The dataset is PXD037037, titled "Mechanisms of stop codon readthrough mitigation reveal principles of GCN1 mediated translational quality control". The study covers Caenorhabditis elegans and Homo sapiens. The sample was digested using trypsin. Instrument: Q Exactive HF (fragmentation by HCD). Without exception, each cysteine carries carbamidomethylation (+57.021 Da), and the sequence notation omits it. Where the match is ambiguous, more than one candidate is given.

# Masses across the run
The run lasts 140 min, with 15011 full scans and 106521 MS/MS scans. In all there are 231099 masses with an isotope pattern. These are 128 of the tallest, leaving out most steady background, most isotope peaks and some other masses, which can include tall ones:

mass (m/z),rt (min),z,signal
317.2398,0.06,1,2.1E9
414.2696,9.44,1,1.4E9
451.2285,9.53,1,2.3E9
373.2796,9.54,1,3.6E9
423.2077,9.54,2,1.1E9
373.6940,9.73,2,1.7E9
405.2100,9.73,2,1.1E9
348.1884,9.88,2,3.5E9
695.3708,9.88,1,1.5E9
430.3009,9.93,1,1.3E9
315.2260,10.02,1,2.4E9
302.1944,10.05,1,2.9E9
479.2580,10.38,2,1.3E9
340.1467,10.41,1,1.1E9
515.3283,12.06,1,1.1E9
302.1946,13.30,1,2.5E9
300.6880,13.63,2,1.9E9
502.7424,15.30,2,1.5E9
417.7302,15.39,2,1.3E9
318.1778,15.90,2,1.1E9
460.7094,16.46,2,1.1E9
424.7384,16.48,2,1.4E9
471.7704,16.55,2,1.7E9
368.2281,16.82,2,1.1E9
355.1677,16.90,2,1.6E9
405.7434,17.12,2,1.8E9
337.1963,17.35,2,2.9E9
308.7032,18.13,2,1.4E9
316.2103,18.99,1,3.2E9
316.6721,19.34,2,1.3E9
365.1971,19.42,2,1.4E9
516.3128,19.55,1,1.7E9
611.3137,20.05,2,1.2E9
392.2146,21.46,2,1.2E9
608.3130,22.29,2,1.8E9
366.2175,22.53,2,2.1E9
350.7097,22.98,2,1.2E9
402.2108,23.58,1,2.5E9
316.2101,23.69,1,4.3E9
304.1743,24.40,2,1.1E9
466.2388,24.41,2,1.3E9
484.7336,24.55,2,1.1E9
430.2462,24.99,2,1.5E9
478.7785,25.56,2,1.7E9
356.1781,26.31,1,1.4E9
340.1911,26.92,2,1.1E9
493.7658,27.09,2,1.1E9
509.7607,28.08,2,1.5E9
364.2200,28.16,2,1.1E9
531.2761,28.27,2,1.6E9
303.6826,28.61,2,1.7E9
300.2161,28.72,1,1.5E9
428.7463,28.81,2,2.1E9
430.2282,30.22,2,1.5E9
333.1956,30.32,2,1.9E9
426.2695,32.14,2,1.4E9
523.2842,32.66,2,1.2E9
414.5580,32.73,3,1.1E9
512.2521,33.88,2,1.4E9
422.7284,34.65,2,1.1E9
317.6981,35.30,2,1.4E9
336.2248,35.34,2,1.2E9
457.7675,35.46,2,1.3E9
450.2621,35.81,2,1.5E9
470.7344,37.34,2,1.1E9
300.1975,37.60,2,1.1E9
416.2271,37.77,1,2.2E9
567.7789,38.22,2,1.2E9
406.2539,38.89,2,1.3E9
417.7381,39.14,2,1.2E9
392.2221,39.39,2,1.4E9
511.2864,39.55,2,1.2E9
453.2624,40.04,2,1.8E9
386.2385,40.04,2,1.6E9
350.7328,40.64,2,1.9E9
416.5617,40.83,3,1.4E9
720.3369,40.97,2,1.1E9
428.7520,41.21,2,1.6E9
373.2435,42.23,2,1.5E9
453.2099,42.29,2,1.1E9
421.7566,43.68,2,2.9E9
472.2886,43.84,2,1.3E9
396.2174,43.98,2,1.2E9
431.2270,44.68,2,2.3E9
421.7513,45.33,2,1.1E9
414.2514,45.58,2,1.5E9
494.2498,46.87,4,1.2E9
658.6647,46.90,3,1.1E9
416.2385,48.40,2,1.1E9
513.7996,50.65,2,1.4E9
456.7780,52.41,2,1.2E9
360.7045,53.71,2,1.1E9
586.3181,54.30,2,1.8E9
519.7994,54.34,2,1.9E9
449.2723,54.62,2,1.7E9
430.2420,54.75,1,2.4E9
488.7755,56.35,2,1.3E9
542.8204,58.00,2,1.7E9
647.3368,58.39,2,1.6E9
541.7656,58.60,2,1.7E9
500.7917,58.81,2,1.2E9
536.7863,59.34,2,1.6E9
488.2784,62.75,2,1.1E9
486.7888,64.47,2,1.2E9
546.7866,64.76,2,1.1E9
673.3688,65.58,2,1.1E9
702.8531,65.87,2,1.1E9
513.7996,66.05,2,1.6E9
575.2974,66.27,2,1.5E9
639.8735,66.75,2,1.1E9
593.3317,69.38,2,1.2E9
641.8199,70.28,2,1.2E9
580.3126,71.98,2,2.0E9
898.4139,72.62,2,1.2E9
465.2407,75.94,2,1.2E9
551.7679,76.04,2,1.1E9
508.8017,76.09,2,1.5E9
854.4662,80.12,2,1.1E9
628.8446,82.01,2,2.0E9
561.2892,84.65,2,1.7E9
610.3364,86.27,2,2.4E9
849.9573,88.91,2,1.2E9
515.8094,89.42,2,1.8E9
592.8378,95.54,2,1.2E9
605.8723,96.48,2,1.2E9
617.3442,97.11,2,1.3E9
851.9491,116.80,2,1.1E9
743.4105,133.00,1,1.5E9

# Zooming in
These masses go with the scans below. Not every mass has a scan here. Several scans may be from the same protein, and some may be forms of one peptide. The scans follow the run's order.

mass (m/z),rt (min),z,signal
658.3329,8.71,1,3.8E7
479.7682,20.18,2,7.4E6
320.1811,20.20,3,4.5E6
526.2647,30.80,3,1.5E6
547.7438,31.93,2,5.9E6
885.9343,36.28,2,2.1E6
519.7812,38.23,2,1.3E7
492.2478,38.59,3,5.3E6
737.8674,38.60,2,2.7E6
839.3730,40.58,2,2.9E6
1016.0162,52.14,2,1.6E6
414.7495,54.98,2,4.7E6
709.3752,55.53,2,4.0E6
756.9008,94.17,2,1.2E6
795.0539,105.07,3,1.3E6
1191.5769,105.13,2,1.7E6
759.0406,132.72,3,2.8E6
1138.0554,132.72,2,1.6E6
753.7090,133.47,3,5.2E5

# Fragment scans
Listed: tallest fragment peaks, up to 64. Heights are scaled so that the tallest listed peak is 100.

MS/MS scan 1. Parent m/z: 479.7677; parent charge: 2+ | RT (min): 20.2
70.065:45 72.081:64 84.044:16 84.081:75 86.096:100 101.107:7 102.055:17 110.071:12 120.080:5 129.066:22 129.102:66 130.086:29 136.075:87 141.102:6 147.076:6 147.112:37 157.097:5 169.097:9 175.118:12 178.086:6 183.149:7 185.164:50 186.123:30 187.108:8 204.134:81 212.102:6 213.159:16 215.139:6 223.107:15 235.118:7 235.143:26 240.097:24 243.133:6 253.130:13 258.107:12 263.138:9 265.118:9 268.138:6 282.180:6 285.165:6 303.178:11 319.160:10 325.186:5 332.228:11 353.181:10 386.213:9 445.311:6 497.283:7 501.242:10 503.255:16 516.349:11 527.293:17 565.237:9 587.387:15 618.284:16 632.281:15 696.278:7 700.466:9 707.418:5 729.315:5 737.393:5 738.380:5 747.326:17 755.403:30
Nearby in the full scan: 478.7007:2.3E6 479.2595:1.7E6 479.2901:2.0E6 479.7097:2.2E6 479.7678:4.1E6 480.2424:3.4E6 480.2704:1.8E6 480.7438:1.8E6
Proposed sequence: QRLEIDGK [high, 99%]
From: Kinesin-like protein KIF7 (KIF7, Q2M1P5, Homo sapiens)
Annotated peaks:
m/z 84.044: E-H2O immonium
m/z 84.081: K-NH3 immonium
m/z 86.096: L/I immonium
m/z 101.107: K immonium
m/z 102.055: E immonium
m/z 129.102: y1-H2O
m/z 130.086: y1-NH3
m/z 147.112: y1
m/z 186.123: y2-H2O
m/z 187.108: y2-NH3
m/z 204.134: y2
m/z 268.138: b2-NH3
m/z 285.165: b2
m/z 319.160: y3
m/z 527.293: b4
m/z 737.393: b6-H2O
m/z 738.380: b6-NH3
m/z 755.403: b6

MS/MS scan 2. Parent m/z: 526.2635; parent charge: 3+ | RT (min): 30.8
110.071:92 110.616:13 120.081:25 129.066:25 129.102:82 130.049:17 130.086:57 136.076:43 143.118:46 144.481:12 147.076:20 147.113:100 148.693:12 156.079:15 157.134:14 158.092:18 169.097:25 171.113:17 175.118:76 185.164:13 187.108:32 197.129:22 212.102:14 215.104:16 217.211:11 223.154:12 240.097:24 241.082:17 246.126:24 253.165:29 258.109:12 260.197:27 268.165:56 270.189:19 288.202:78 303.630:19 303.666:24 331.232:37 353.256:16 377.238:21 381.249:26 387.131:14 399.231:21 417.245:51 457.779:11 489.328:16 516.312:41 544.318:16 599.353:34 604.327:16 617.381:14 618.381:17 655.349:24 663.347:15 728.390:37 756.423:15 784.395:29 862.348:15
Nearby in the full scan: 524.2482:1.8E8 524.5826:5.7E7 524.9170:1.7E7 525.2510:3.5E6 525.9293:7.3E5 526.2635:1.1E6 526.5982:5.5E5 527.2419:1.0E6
Proposed sequence: LREQQEEM[+15.9949]VELR with an M+1 precursor [high, 99%]
From: Kinesin-like protein KIF7 (KIF7, Q2M1P5, Homo sapiens)
Annotated peaks:
m/z 158.092: y1-NH3
m/z 175.118: y1
m/z 253.165: b2-NH3
m/z 270.189: b2
m/z 288.202: y2
m/z 399.231: b3
m/z 417.245: y3
m/z 516.312: y4
m/z 599.353: y5-CH4SO
m/z 655.349: b5
m/z 663.347: y5
m/z 728.390: y6-CH4SO
m/z 784.395: b6

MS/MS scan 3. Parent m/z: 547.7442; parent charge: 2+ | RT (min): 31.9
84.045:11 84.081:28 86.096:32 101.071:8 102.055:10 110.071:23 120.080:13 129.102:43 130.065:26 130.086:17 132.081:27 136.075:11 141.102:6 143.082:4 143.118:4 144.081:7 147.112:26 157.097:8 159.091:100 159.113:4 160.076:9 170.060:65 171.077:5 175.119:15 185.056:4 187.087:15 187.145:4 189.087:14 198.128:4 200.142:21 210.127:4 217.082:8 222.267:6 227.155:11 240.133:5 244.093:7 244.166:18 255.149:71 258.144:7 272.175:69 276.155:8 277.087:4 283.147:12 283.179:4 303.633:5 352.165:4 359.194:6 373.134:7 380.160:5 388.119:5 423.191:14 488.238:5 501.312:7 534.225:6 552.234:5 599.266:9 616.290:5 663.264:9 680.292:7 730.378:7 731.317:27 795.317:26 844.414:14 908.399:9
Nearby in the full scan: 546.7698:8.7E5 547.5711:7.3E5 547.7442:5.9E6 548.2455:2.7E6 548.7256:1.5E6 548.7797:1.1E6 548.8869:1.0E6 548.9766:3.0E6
Proposed sequence: WLDQEM[+15.9949]EK [high, 99%]
From: Kinesin-like protein KIF7 (KIF7, Q2M1P5, Homo sapiens)
Annotated peaks:
m/z 84.045: E-H2O immonium
m/z 84.081: K-NH3 immonium
m/z 86.096: L/I immonium
m/z 101.071: Q immonium
m/z 102.055: E immonium
m/z 129.102: y1-H2O
m/z 130.086: y1-NH3
m/z 147.112: y1
m/z 159.091: W immonium
m/z 258.144: y2-H2O
m/z 272.175: a2
m/z 276.155: y2
m/z 359.194: y3-CH4SO
m/z 373.134: internal DQE
m/z 423.191: y3
m/z 488.238: y4-CH4SO
m/z 534.225: y4-H2O
m/z 552.234: y4
m/z 616.290: y5-CH4SO
m/z 663.264: y5-NH3
m/z 680.292: y5
m/z 731.317: y6-CH4SO
m/z 795.317: y6
m/z 908.399: y7

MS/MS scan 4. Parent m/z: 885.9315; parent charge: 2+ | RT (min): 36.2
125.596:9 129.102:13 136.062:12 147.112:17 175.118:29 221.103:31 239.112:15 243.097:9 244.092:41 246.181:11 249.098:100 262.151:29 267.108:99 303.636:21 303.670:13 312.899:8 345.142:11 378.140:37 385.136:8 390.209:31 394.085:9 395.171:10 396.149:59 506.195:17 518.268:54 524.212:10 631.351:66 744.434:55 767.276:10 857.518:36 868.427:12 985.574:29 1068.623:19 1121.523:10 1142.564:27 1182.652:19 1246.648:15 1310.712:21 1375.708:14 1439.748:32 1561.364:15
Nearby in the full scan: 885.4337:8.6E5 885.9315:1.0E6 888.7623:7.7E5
Proposed sequence: EHEQNM[+15.9949]QLLLQQSR with an M+1 precursor [high, 99%]
From: Kinesin-like protein KIF7 (KIF7, Q2M1P5, Homo sapiens)
Annotated peaks:
m/z 175.118: y1
m/z 239.112: a2
m/z 249.098: b2-H2O
m/z 262.151: y2
m/z 267.108: b2
m/z 378.140: b3-H2O
m/z 390.209: y3
m/z 396.149: b3
m/z 506.195: b4-H2O
m/z 518.268: y4
m/z 524.212: b4
m/z 631.351: y5
m/z 744.434: y6
m/z 767.276: b6-H2O
m/z 857.518: y7
m/z 985.574: y8
m/z 1182.652: y10-CH4SO
m/z 1246.648: y10
m/z 1310.712: y11-CH4SO
m/z 1439.748: y12-CH4SO

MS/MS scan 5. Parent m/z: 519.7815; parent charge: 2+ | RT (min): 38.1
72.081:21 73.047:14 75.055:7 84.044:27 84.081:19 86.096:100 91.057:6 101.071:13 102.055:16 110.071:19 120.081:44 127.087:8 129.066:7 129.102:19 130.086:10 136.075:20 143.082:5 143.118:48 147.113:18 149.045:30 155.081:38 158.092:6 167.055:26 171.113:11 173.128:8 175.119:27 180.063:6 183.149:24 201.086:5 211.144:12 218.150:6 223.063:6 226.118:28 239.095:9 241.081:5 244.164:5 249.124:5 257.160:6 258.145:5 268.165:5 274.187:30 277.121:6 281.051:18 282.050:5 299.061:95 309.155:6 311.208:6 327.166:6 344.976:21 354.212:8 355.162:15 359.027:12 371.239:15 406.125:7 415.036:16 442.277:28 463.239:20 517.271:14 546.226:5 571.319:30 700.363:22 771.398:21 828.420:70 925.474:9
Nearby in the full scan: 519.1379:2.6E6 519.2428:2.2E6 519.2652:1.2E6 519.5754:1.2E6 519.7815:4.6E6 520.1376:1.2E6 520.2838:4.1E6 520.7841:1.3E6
Proposed sequence: LPGAEEAPVR [high, 99%]
From: Kinesin-like protein KIF7 (KIF7, Q2M1P5, Homo sapiens)
Annotated peaks:
m/z 72.081: V immonium
m/z 84.044: E-H2O immonium
m/z 86.096: L/I immonium
m/z 102.055: E immonium
m/z 158.092: y1-NH3
m/z 175.119: y1
m/z 183.149: a2
m/z 211.144: b2
m/z 226.118: internal PGA
m/z 257.160: y2-NH3
m/z 268.165: b3
m/z 274.187: y2
m/z 354.212: y3-NH3
m/z 355.162: internal PGAE
m/z 371.239: y3
m/z 442.277: y4
m/z 463.239: y9^2
m/z 571.319: y5
m/z 700.363: y6
m/z 771.398: y7
m/z 828.420: y8
m/z 925.474: y9

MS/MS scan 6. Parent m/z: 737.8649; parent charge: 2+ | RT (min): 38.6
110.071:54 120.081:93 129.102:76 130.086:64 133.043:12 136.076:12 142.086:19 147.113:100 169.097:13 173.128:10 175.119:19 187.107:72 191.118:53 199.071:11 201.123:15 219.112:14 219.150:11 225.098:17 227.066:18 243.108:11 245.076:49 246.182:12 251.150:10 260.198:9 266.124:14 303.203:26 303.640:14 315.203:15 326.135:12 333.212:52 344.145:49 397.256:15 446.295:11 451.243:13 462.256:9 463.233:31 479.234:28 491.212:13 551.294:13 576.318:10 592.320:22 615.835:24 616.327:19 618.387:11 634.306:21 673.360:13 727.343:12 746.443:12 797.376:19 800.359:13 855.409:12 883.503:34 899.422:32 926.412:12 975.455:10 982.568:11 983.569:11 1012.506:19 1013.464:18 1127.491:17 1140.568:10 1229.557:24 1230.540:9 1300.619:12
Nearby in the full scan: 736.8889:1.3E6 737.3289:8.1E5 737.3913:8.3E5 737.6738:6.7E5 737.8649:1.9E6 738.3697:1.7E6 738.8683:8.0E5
Proposed sequence: EDERGNVVLCGVK [high, 99%]
From: Kinesin-like protein KIF7 (KIF7, Q2M1P5, Homo sapiens)
Annotated peaks:
m/z 129.102: y1-H2O
m/z 130.086: y1-NH3
m/z 133.043: C(cam) immonium
m/z 147.113: y1
m/z 227.066: b2-H2O
m/z 245.076: b2
m/z 246.182: y2
m/z 303.203: y3
m/z 463.233: y4
m/z 576.318: y5
m/z 615.835: y11^2
m/z 800.359: b7
m/z 899.422: b8
m/z 1012.506: b9
m/z 1229.557: b11

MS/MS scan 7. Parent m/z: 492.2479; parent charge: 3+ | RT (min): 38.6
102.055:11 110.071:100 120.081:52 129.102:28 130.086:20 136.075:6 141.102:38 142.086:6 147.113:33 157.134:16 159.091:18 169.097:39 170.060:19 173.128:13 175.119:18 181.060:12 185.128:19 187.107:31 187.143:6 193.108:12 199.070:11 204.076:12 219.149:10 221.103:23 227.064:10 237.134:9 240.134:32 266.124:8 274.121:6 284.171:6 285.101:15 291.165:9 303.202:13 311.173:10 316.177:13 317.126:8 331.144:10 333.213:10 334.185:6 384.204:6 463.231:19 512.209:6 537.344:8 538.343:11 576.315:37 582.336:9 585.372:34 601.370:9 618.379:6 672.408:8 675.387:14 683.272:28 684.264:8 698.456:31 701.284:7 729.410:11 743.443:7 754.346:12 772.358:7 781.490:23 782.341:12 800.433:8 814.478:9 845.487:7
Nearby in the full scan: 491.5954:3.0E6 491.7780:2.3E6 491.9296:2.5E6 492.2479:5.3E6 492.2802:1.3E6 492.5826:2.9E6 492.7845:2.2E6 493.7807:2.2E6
Same neutral mass as scan 6, at another charge and at about the same time. The peaks in common include scan 6's y1, y3, y4 and y5.
Proposed sequence: EDERGNVVLCGVK [high, 99%]
From: Kinesin-like protein KIF7 (KIF7, Q2M1P5, Homo sapiens)
Annotated peaks:
m/z 102.055: a1
m/z 129.102: y1-H2O
m/z 130.086: y1-NH3
m/z 147.113: y1
m/z 227.064: b2-H2O
m/z 303.202: y3
m/z 317.126: internal CGV
m/z 331.144: internal LCG
m/z 463.231: y4
m/z 512.209: b4-H2O
m/z 576.315: y5
m/z 675.387: y6
m/z 683.272: b6-H2O
m/z 684.264: b6-NH3
m/z 701.284: b6
m/z 782.341: b7-H2O

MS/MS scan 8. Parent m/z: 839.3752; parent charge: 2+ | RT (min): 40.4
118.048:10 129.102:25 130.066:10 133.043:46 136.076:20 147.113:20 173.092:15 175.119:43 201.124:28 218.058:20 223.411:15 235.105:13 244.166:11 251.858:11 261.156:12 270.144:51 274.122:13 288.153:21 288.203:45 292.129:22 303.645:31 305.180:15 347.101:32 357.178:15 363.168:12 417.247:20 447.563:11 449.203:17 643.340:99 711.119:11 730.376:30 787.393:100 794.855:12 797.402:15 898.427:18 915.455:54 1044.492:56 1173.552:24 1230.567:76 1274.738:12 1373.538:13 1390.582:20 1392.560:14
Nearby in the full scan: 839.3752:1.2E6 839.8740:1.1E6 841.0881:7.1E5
Proposed sequence: SSLCGEEQGSPEELR [high, 99%]
From: Kinesin-like protein KIF7 (KIF7, Q2M1P5, Homo sapiens)
Annotated peaks:
m/z 133.043: C(cam) immonium
m/z 175.119: y1
m/z 201.124: internal SL
m/z 218.058: internal CG
m/z 270.144: b3-H2O
m/z 274.122: internal LC
m/z 288.153: b3
m/z 288.203: y2
m/z 347.101: internal CGE
m/z 417.247: y3
m/z 643.340: y5
m/z 730.376: y6
m/z 787.393: y7
m/z 898.427: y8-NH3
m/z 915.455: y8
m/z 1044.492: y9
m/z 1173.552: y10
m/z 1230.567: y11
m/z 1373.538: b13-NH3
m/z 1390.582: y12

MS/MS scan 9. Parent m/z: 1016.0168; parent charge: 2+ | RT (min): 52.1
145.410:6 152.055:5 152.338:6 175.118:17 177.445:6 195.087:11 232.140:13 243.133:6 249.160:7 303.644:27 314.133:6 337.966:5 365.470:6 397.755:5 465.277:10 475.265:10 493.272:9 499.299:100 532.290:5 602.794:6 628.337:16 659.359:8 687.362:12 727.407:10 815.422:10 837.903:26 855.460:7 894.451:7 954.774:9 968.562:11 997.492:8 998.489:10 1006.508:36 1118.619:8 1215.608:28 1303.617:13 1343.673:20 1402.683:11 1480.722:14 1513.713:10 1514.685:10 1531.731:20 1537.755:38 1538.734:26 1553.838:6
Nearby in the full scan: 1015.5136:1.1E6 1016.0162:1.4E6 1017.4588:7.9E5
Proposed sequence: ELLHGHQSCLQVEPGLGR with an M+1 precursor [high, 99%]
From: Kinesin-like protein KIF7 (KIF7, Q2M1P5, Homo sapiens)
Annotated peaks:
m/z 175.118: y1
m/z 195.087: internal HG
m/z 232.140: y2
m/z 243.133: b2
m/z 465.277: a4
m/z 475.265: b4-H2O
m/z 493.272: b4
m/z 499.299: y5
m/z 532.290: b5-H2O
m/z 628.337: y6
m/z 659.359: a6
m/z 687.362: b6
m/z 727.407: y7
m/z 815.422: b7
m/z 837.903: y15^2
m/z 855.460: y8
m/z 894.451: y16^2
m/z 968.562: y9
m/z 1006.508: prec-H2O^2
m/z 1215.608: y11
m/z 1303.617: b11
m/z 1343.673: y12
m/z 1402.683: b12
m/z 1480.722: y13
m/z 1513.713: b13-H2O
m/z 1514.685: b13-NH3
m/z 1531.731: b13
m/z 1537.755: y14

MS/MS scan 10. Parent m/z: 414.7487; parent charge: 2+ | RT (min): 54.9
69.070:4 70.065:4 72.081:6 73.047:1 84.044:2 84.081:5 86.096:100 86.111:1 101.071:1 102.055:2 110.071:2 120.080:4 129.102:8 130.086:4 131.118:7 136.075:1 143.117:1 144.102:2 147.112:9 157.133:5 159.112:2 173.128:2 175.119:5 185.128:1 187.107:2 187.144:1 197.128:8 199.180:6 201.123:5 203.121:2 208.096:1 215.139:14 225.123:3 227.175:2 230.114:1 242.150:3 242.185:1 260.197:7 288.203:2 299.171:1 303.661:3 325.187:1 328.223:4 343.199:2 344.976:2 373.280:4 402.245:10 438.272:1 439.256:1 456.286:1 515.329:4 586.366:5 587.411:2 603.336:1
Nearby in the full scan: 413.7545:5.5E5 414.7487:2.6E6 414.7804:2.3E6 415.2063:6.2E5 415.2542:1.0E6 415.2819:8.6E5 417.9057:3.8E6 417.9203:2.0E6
Proposed sequence: ELAINIR [high, 98%]
From: Kinesin-like protein KIF7 (KIF7, Q2M1P5, Homo sapiens)
Annotated peaks:
m/z 84.044: E-H2O immonium
m/z 86.096: L/I immonium
m/z 102.055: a1
m/z 157.133: internal LA-CO
m/z 175.119: y1
m/z 185.128: internal LA
m/z 215.139: a2
m/z 225.123: b2-H2O
m/z 288.203: y2
m/z 299.171: internal AIN
m/z 402.245: y3
m/z 515.329: y4
m/z 586.366: y5

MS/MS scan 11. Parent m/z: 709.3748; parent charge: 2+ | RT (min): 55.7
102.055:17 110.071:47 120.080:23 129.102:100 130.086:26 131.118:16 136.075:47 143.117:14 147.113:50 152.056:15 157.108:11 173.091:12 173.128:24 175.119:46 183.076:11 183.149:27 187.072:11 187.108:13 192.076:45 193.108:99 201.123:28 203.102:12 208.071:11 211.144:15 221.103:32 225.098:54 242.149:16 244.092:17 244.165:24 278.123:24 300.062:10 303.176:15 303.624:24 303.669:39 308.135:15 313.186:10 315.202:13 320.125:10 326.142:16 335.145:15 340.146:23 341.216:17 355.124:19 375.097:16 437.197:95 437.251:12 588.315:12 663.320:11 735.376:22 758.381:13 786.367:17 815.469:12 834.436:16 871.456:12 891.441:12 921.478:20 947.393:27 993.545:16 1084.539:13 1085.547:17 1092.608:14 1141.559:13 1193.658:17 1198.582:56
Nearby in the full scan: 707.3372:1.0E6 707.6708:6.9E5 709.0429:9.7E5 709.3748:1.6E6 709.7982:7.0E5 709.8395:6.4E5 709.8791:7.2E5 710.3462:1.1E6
Proposed sequence: SHTVFTVTLEQR [fairly high, 90%]
From: Kinesin-like protein KIF7 (KIF7, Q2M1P5, Homo sapiens)
Annotated peaks:
m/z 102.055: E immonium
m/z 110.071: H immonium
m/z 120.080: F immonium
m/z 157.108: y1-H2O
m/z 175.119: y1
m/z 225.098: b2
m/z 303.176: y2
m/z 308.135: b3-H2O
m/z 326.142: b3
m/z 588.315: y10-H2O^2
m/z 993.545: y8
m/z 1092.608: y9
m/z 1193.658: y10

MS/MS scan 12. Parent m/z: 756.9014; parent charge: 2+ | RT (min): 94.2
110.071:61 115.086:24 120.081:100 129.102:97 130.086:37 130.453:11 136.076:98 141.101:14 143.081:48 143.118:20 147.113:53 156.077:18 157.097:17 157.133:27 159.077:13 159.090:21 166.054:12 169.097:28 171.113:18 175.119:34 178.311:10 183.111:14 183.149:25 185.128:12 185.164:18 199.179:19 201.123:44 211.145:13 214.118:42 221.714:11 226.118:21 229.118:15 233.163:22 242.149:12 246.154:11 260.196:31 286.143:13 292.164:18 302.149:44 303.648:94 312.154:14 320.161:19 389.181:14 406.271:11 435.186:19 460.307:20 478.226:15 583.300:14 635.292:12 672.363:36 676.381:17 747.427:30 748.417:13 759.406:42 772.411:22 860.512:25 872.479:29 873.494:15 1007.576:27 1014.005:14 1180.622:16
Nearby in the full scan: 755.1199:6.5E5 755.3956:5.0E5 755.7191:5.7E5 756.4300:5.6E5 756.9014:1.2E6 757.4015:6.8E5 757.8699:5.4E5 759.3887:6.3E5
Proposed sequence: no peptide assigned

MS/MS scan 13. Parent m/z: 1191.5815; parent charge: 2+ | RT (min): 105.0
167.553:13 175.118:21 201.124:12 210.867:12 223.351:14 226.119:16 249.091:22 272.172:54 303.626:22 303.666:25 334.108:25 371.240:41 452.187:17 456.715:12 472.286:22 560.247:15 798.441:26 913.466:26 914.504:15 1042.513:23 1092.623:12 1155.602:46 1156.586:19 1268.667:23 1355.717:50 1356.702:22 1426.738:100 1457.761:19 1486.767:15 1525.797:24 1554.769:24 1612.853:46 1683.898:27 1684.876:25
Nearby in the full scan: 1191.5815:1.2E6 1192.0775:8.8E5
Proposed sequence: TYTM[+15.9949]GEASVASLLEDEQGIVPR [high, 99%]
From: Kinesin-like protein KIF7 (KIF7, Q2M1P5, Homo sapiens)
Annotated peaks:
m/z 175.118: y1
m/z 201.124: internal SL
m/z 249.091: internal TM[+15.9949]
m/z 272.172: y2
m/z 334.108: internal M[+15.9949]GE
m/z 371.240: y3
m/z 798.441: y7
m/z 913.466: y8
m/z 1042.513: y9
m/z 1155.602: y10
m/z 1268.667: y11
m/z 1355.717: y12
m/z 1426.738: y13
m/z 1525.797: y14
m/z 1612.853: y15
m/z 1683.898: y16

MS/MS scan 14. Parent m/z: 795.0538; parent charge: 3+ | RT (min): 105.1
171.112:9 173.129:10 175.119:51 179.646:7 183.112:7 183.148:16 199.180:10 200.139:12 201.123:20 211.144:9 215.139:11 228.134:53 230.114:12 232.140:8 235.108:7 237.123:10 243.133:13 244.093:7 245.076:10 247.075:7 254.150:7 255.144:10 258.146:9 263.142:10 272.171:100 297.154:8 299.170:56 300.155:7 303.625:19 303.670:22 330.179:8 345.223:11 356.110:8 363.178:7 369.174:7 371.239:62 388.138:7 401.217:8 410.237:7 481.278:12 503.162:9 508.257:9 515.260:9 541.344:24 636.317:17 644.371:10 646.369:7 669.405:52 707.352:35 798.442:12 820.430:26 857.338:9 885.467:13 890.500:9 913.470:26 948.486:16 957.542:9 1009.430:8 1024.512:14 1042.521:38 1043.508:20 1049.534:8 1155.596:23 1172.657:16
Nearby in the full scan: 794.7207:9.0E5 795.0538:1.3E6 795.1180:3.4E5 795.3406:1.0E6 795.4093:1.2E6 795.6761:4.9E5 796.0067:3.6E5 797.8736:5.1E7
Proposed sequence: TYTM[+15.9949]GEASVASLLEDEQGIVPR with an M+1 precursor [fairly high, 90%]
From: Kinesin-like protein KIF7 (KIF7, Q2M1P5, Homo sapiens)
Annotated peaks:
m/z 171.112: internal VA
m/z 173.129: internal SL-CO
m/z 175.119: y1
m/z 183.112: internal SL-H2O
m/z 201.123: internal SL
m/z 215.139: internal LE-CO
m/z 237.123: a2
m/z 243.133: internal LE
m/z 245.076: internal ED
m/z 255.144: y2-NH3
m/z 258.146: internal ASV
m/z 272.171: y2
m/z 299.170: internal QGI
m/z 371.239: y3
m/z 541.344: y5
m/z 669.405: y6
m/z 798.442: y7
m/z 857.338: b8
m/z 913.470: y8
m/z 1009.430: b10-H2O
m/z 1024.512: y9-H2O
m/z 1042.521: y9
m/z 1155.596: y10

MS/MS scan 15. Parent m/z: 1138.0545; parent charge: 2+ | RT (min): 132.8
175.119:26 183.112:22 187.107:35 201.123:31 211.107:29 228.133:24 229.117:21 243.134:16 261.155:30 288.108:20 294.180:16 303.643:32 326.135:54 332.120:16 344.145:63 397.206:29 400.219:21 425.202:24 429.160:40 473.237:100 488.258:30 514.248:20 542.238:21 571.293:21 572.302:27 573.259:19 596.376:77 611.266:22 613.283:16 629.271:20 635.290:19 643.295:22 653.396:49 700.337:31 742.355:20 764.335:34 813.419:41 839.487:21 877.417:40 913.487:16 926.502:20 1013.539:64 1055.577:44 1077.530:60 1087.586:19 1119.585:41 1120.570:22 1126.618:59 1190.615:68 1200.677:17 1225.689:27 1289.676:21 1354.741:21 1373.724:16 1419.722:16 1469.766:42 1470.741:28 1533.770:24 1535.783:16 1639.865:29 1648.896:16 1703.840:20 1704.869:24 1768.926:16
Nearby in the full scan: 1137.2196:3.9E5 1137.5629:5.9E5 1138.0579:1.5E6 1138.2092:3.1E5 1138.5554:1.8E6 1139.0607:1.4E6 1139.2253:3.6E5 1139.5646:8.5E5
Proposed sequence: EVDVEGLDEVLSLLEM[+15.9949]GNAAR [high, 99%]
From: Kinesin-like protein KIF7 (KIF7, Q2M1P5, Homo sapiens)
Annotated peaks:
m/z 175.119: y1
m/z 201.123: a2
m/z 211.107: b2-H2O
m/z 229.117: b2
m/z 326.135: b3-H2O
m/z 344.145: b3
m/z 425.202: b4-H2O
m/z 488.258: y5
m/z 571.293: y6-CH4SO
m/z 611.266: b6-H2O
m/z 629.271: b6
m/z 635.290: y6
m/z 700.337: y7-CH4SO
m/z 742.355: b7
m/z 764.335: y7
m/z 813.419: y8-CH4SO
m/z 877.417: y8
m/z 926.502: y9-CH4SO
m/z 1013.539: y10-CH4SO
m/z 1077.530: y10
m/z 1126.618: y11-CH4SO
m/z 1190.615: y11
m/z 1225.689: y12-CH4SO
m/z 1289.676: y12
m/z 1533.770: y14
m/z 1639.865: y16-CH4SO
m/z 1703.840: y16

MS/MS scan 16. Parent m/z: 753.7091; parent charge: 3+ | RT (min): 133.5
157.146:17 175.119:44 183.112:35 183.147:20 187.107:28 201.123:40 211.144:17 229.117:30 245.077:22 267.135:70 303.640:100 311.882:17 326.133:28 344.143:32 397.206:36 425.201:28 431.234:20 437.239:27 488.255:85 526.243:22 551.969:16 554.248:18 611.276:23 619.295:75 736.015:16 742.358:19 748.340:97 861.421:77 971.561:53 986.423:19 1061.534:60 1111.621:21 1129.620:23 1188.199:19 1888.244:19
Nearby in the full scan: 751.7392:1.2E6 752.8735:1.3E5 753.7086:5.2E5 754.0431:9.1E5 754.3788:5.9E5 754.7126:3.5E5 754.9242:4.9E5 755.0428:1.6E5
Compared with scan 15, this peptide measures about 15.99 Da lighter. Recurring here: scan 15's b2, b3, b7, y1 and y5. Moved by the same mass: scan 15's y6 to 619.295, y7 to 748.340, y8 to 861.421, y10 to 1061.534.
Proposed sequence: EVDVEGLDEVLSLLEMGNAAR [high, 99%]
From: Kinesin-like protein KIF7 (KIF7, Q2M1P5, Homo sapiens)
Annotated peaks:
m/z 175.119: y1
m/z 201.123: a2
m/z 229.117: b2
m/z 245.077: internal DE
m/z 326.133: b3-H2O
m/z 344.143: b3
m/z 425.201: b4-H2O
m/z 431.234: y4
m/z 488.255: y5
m/z 554.248: b5-H2O
m/z 619.295: y6
m/z 742.358: b7
m/z 748.340: y7
m/z 861.421: y8
m/z 986.423: b9
m/z 1061.534: y10

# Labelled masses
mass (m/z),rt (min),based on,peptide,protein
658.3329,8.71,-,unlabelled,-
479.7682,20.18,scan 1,QRLEIDGK,KIF7
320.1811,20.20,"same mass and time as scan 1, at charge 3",QRLEIDGK,KIF7
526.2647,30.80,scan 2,LREQQEEM[+15.9949]VELR with an M+1 precursor,KIF7
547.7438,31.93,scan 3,WLDQEM[+15.9949]EK,KIF7
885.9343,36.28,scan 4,EHEQNM[+15.9949]QLLLQQSR with an M+1 precursor,KIF7
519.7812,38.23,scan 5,LPGAEEAPVR,KIF7
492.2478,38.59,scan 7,EDERGNVVLCGVK,KIF7
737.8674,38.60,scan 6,EDERGNVVLCGVK,KIF7
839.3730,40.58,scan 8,SSLCGEEQGSPEELR,KIF7
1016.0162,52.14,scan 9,ELLHGHQSCLQVEPGLGR with an M+1 precursor,KIF7
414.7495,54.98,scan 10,ELAINIR,KIF7
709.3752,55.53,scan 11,SHTVFTVTLEQR,KIF7
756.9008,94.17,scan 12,unlabelled,-
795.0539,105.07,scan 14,TYTM[+15.9949]GEASVASLLEDEQGIVPR with an M+1 precursor,KIF7
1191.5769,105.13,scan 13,TYTM[+15.9949]GEASVASLLEDEQGIVPR,KIF7
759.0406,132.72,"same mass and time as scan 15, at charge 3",EVDVEGLDEVLSLLEM[+15.9949]GNAAR,KIF7
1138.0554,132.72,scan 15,EVDVEGLDEVLSLLEM[+15.9949]GNAAR,KIF7
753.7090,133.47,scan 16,EVDVEGLDEVLSLLEMGNAAR,KIF7

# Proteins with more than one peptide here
- Scans 1, 2, 3, 4, 5, 6, 7, 8, 9, 10, 11, 13, 14, 15 and 16: 12 peptides of Kinesin-like protein KIF7 (KIF7, Q2M1P5, Homo sapiens). These scans cover residues 8-17, 29-46, 101-122, 170-203, 217-228, 524-535, 712-718, 914-921, 1020-1027, 1159-1172 and 1280-1294 of its 1343 residues.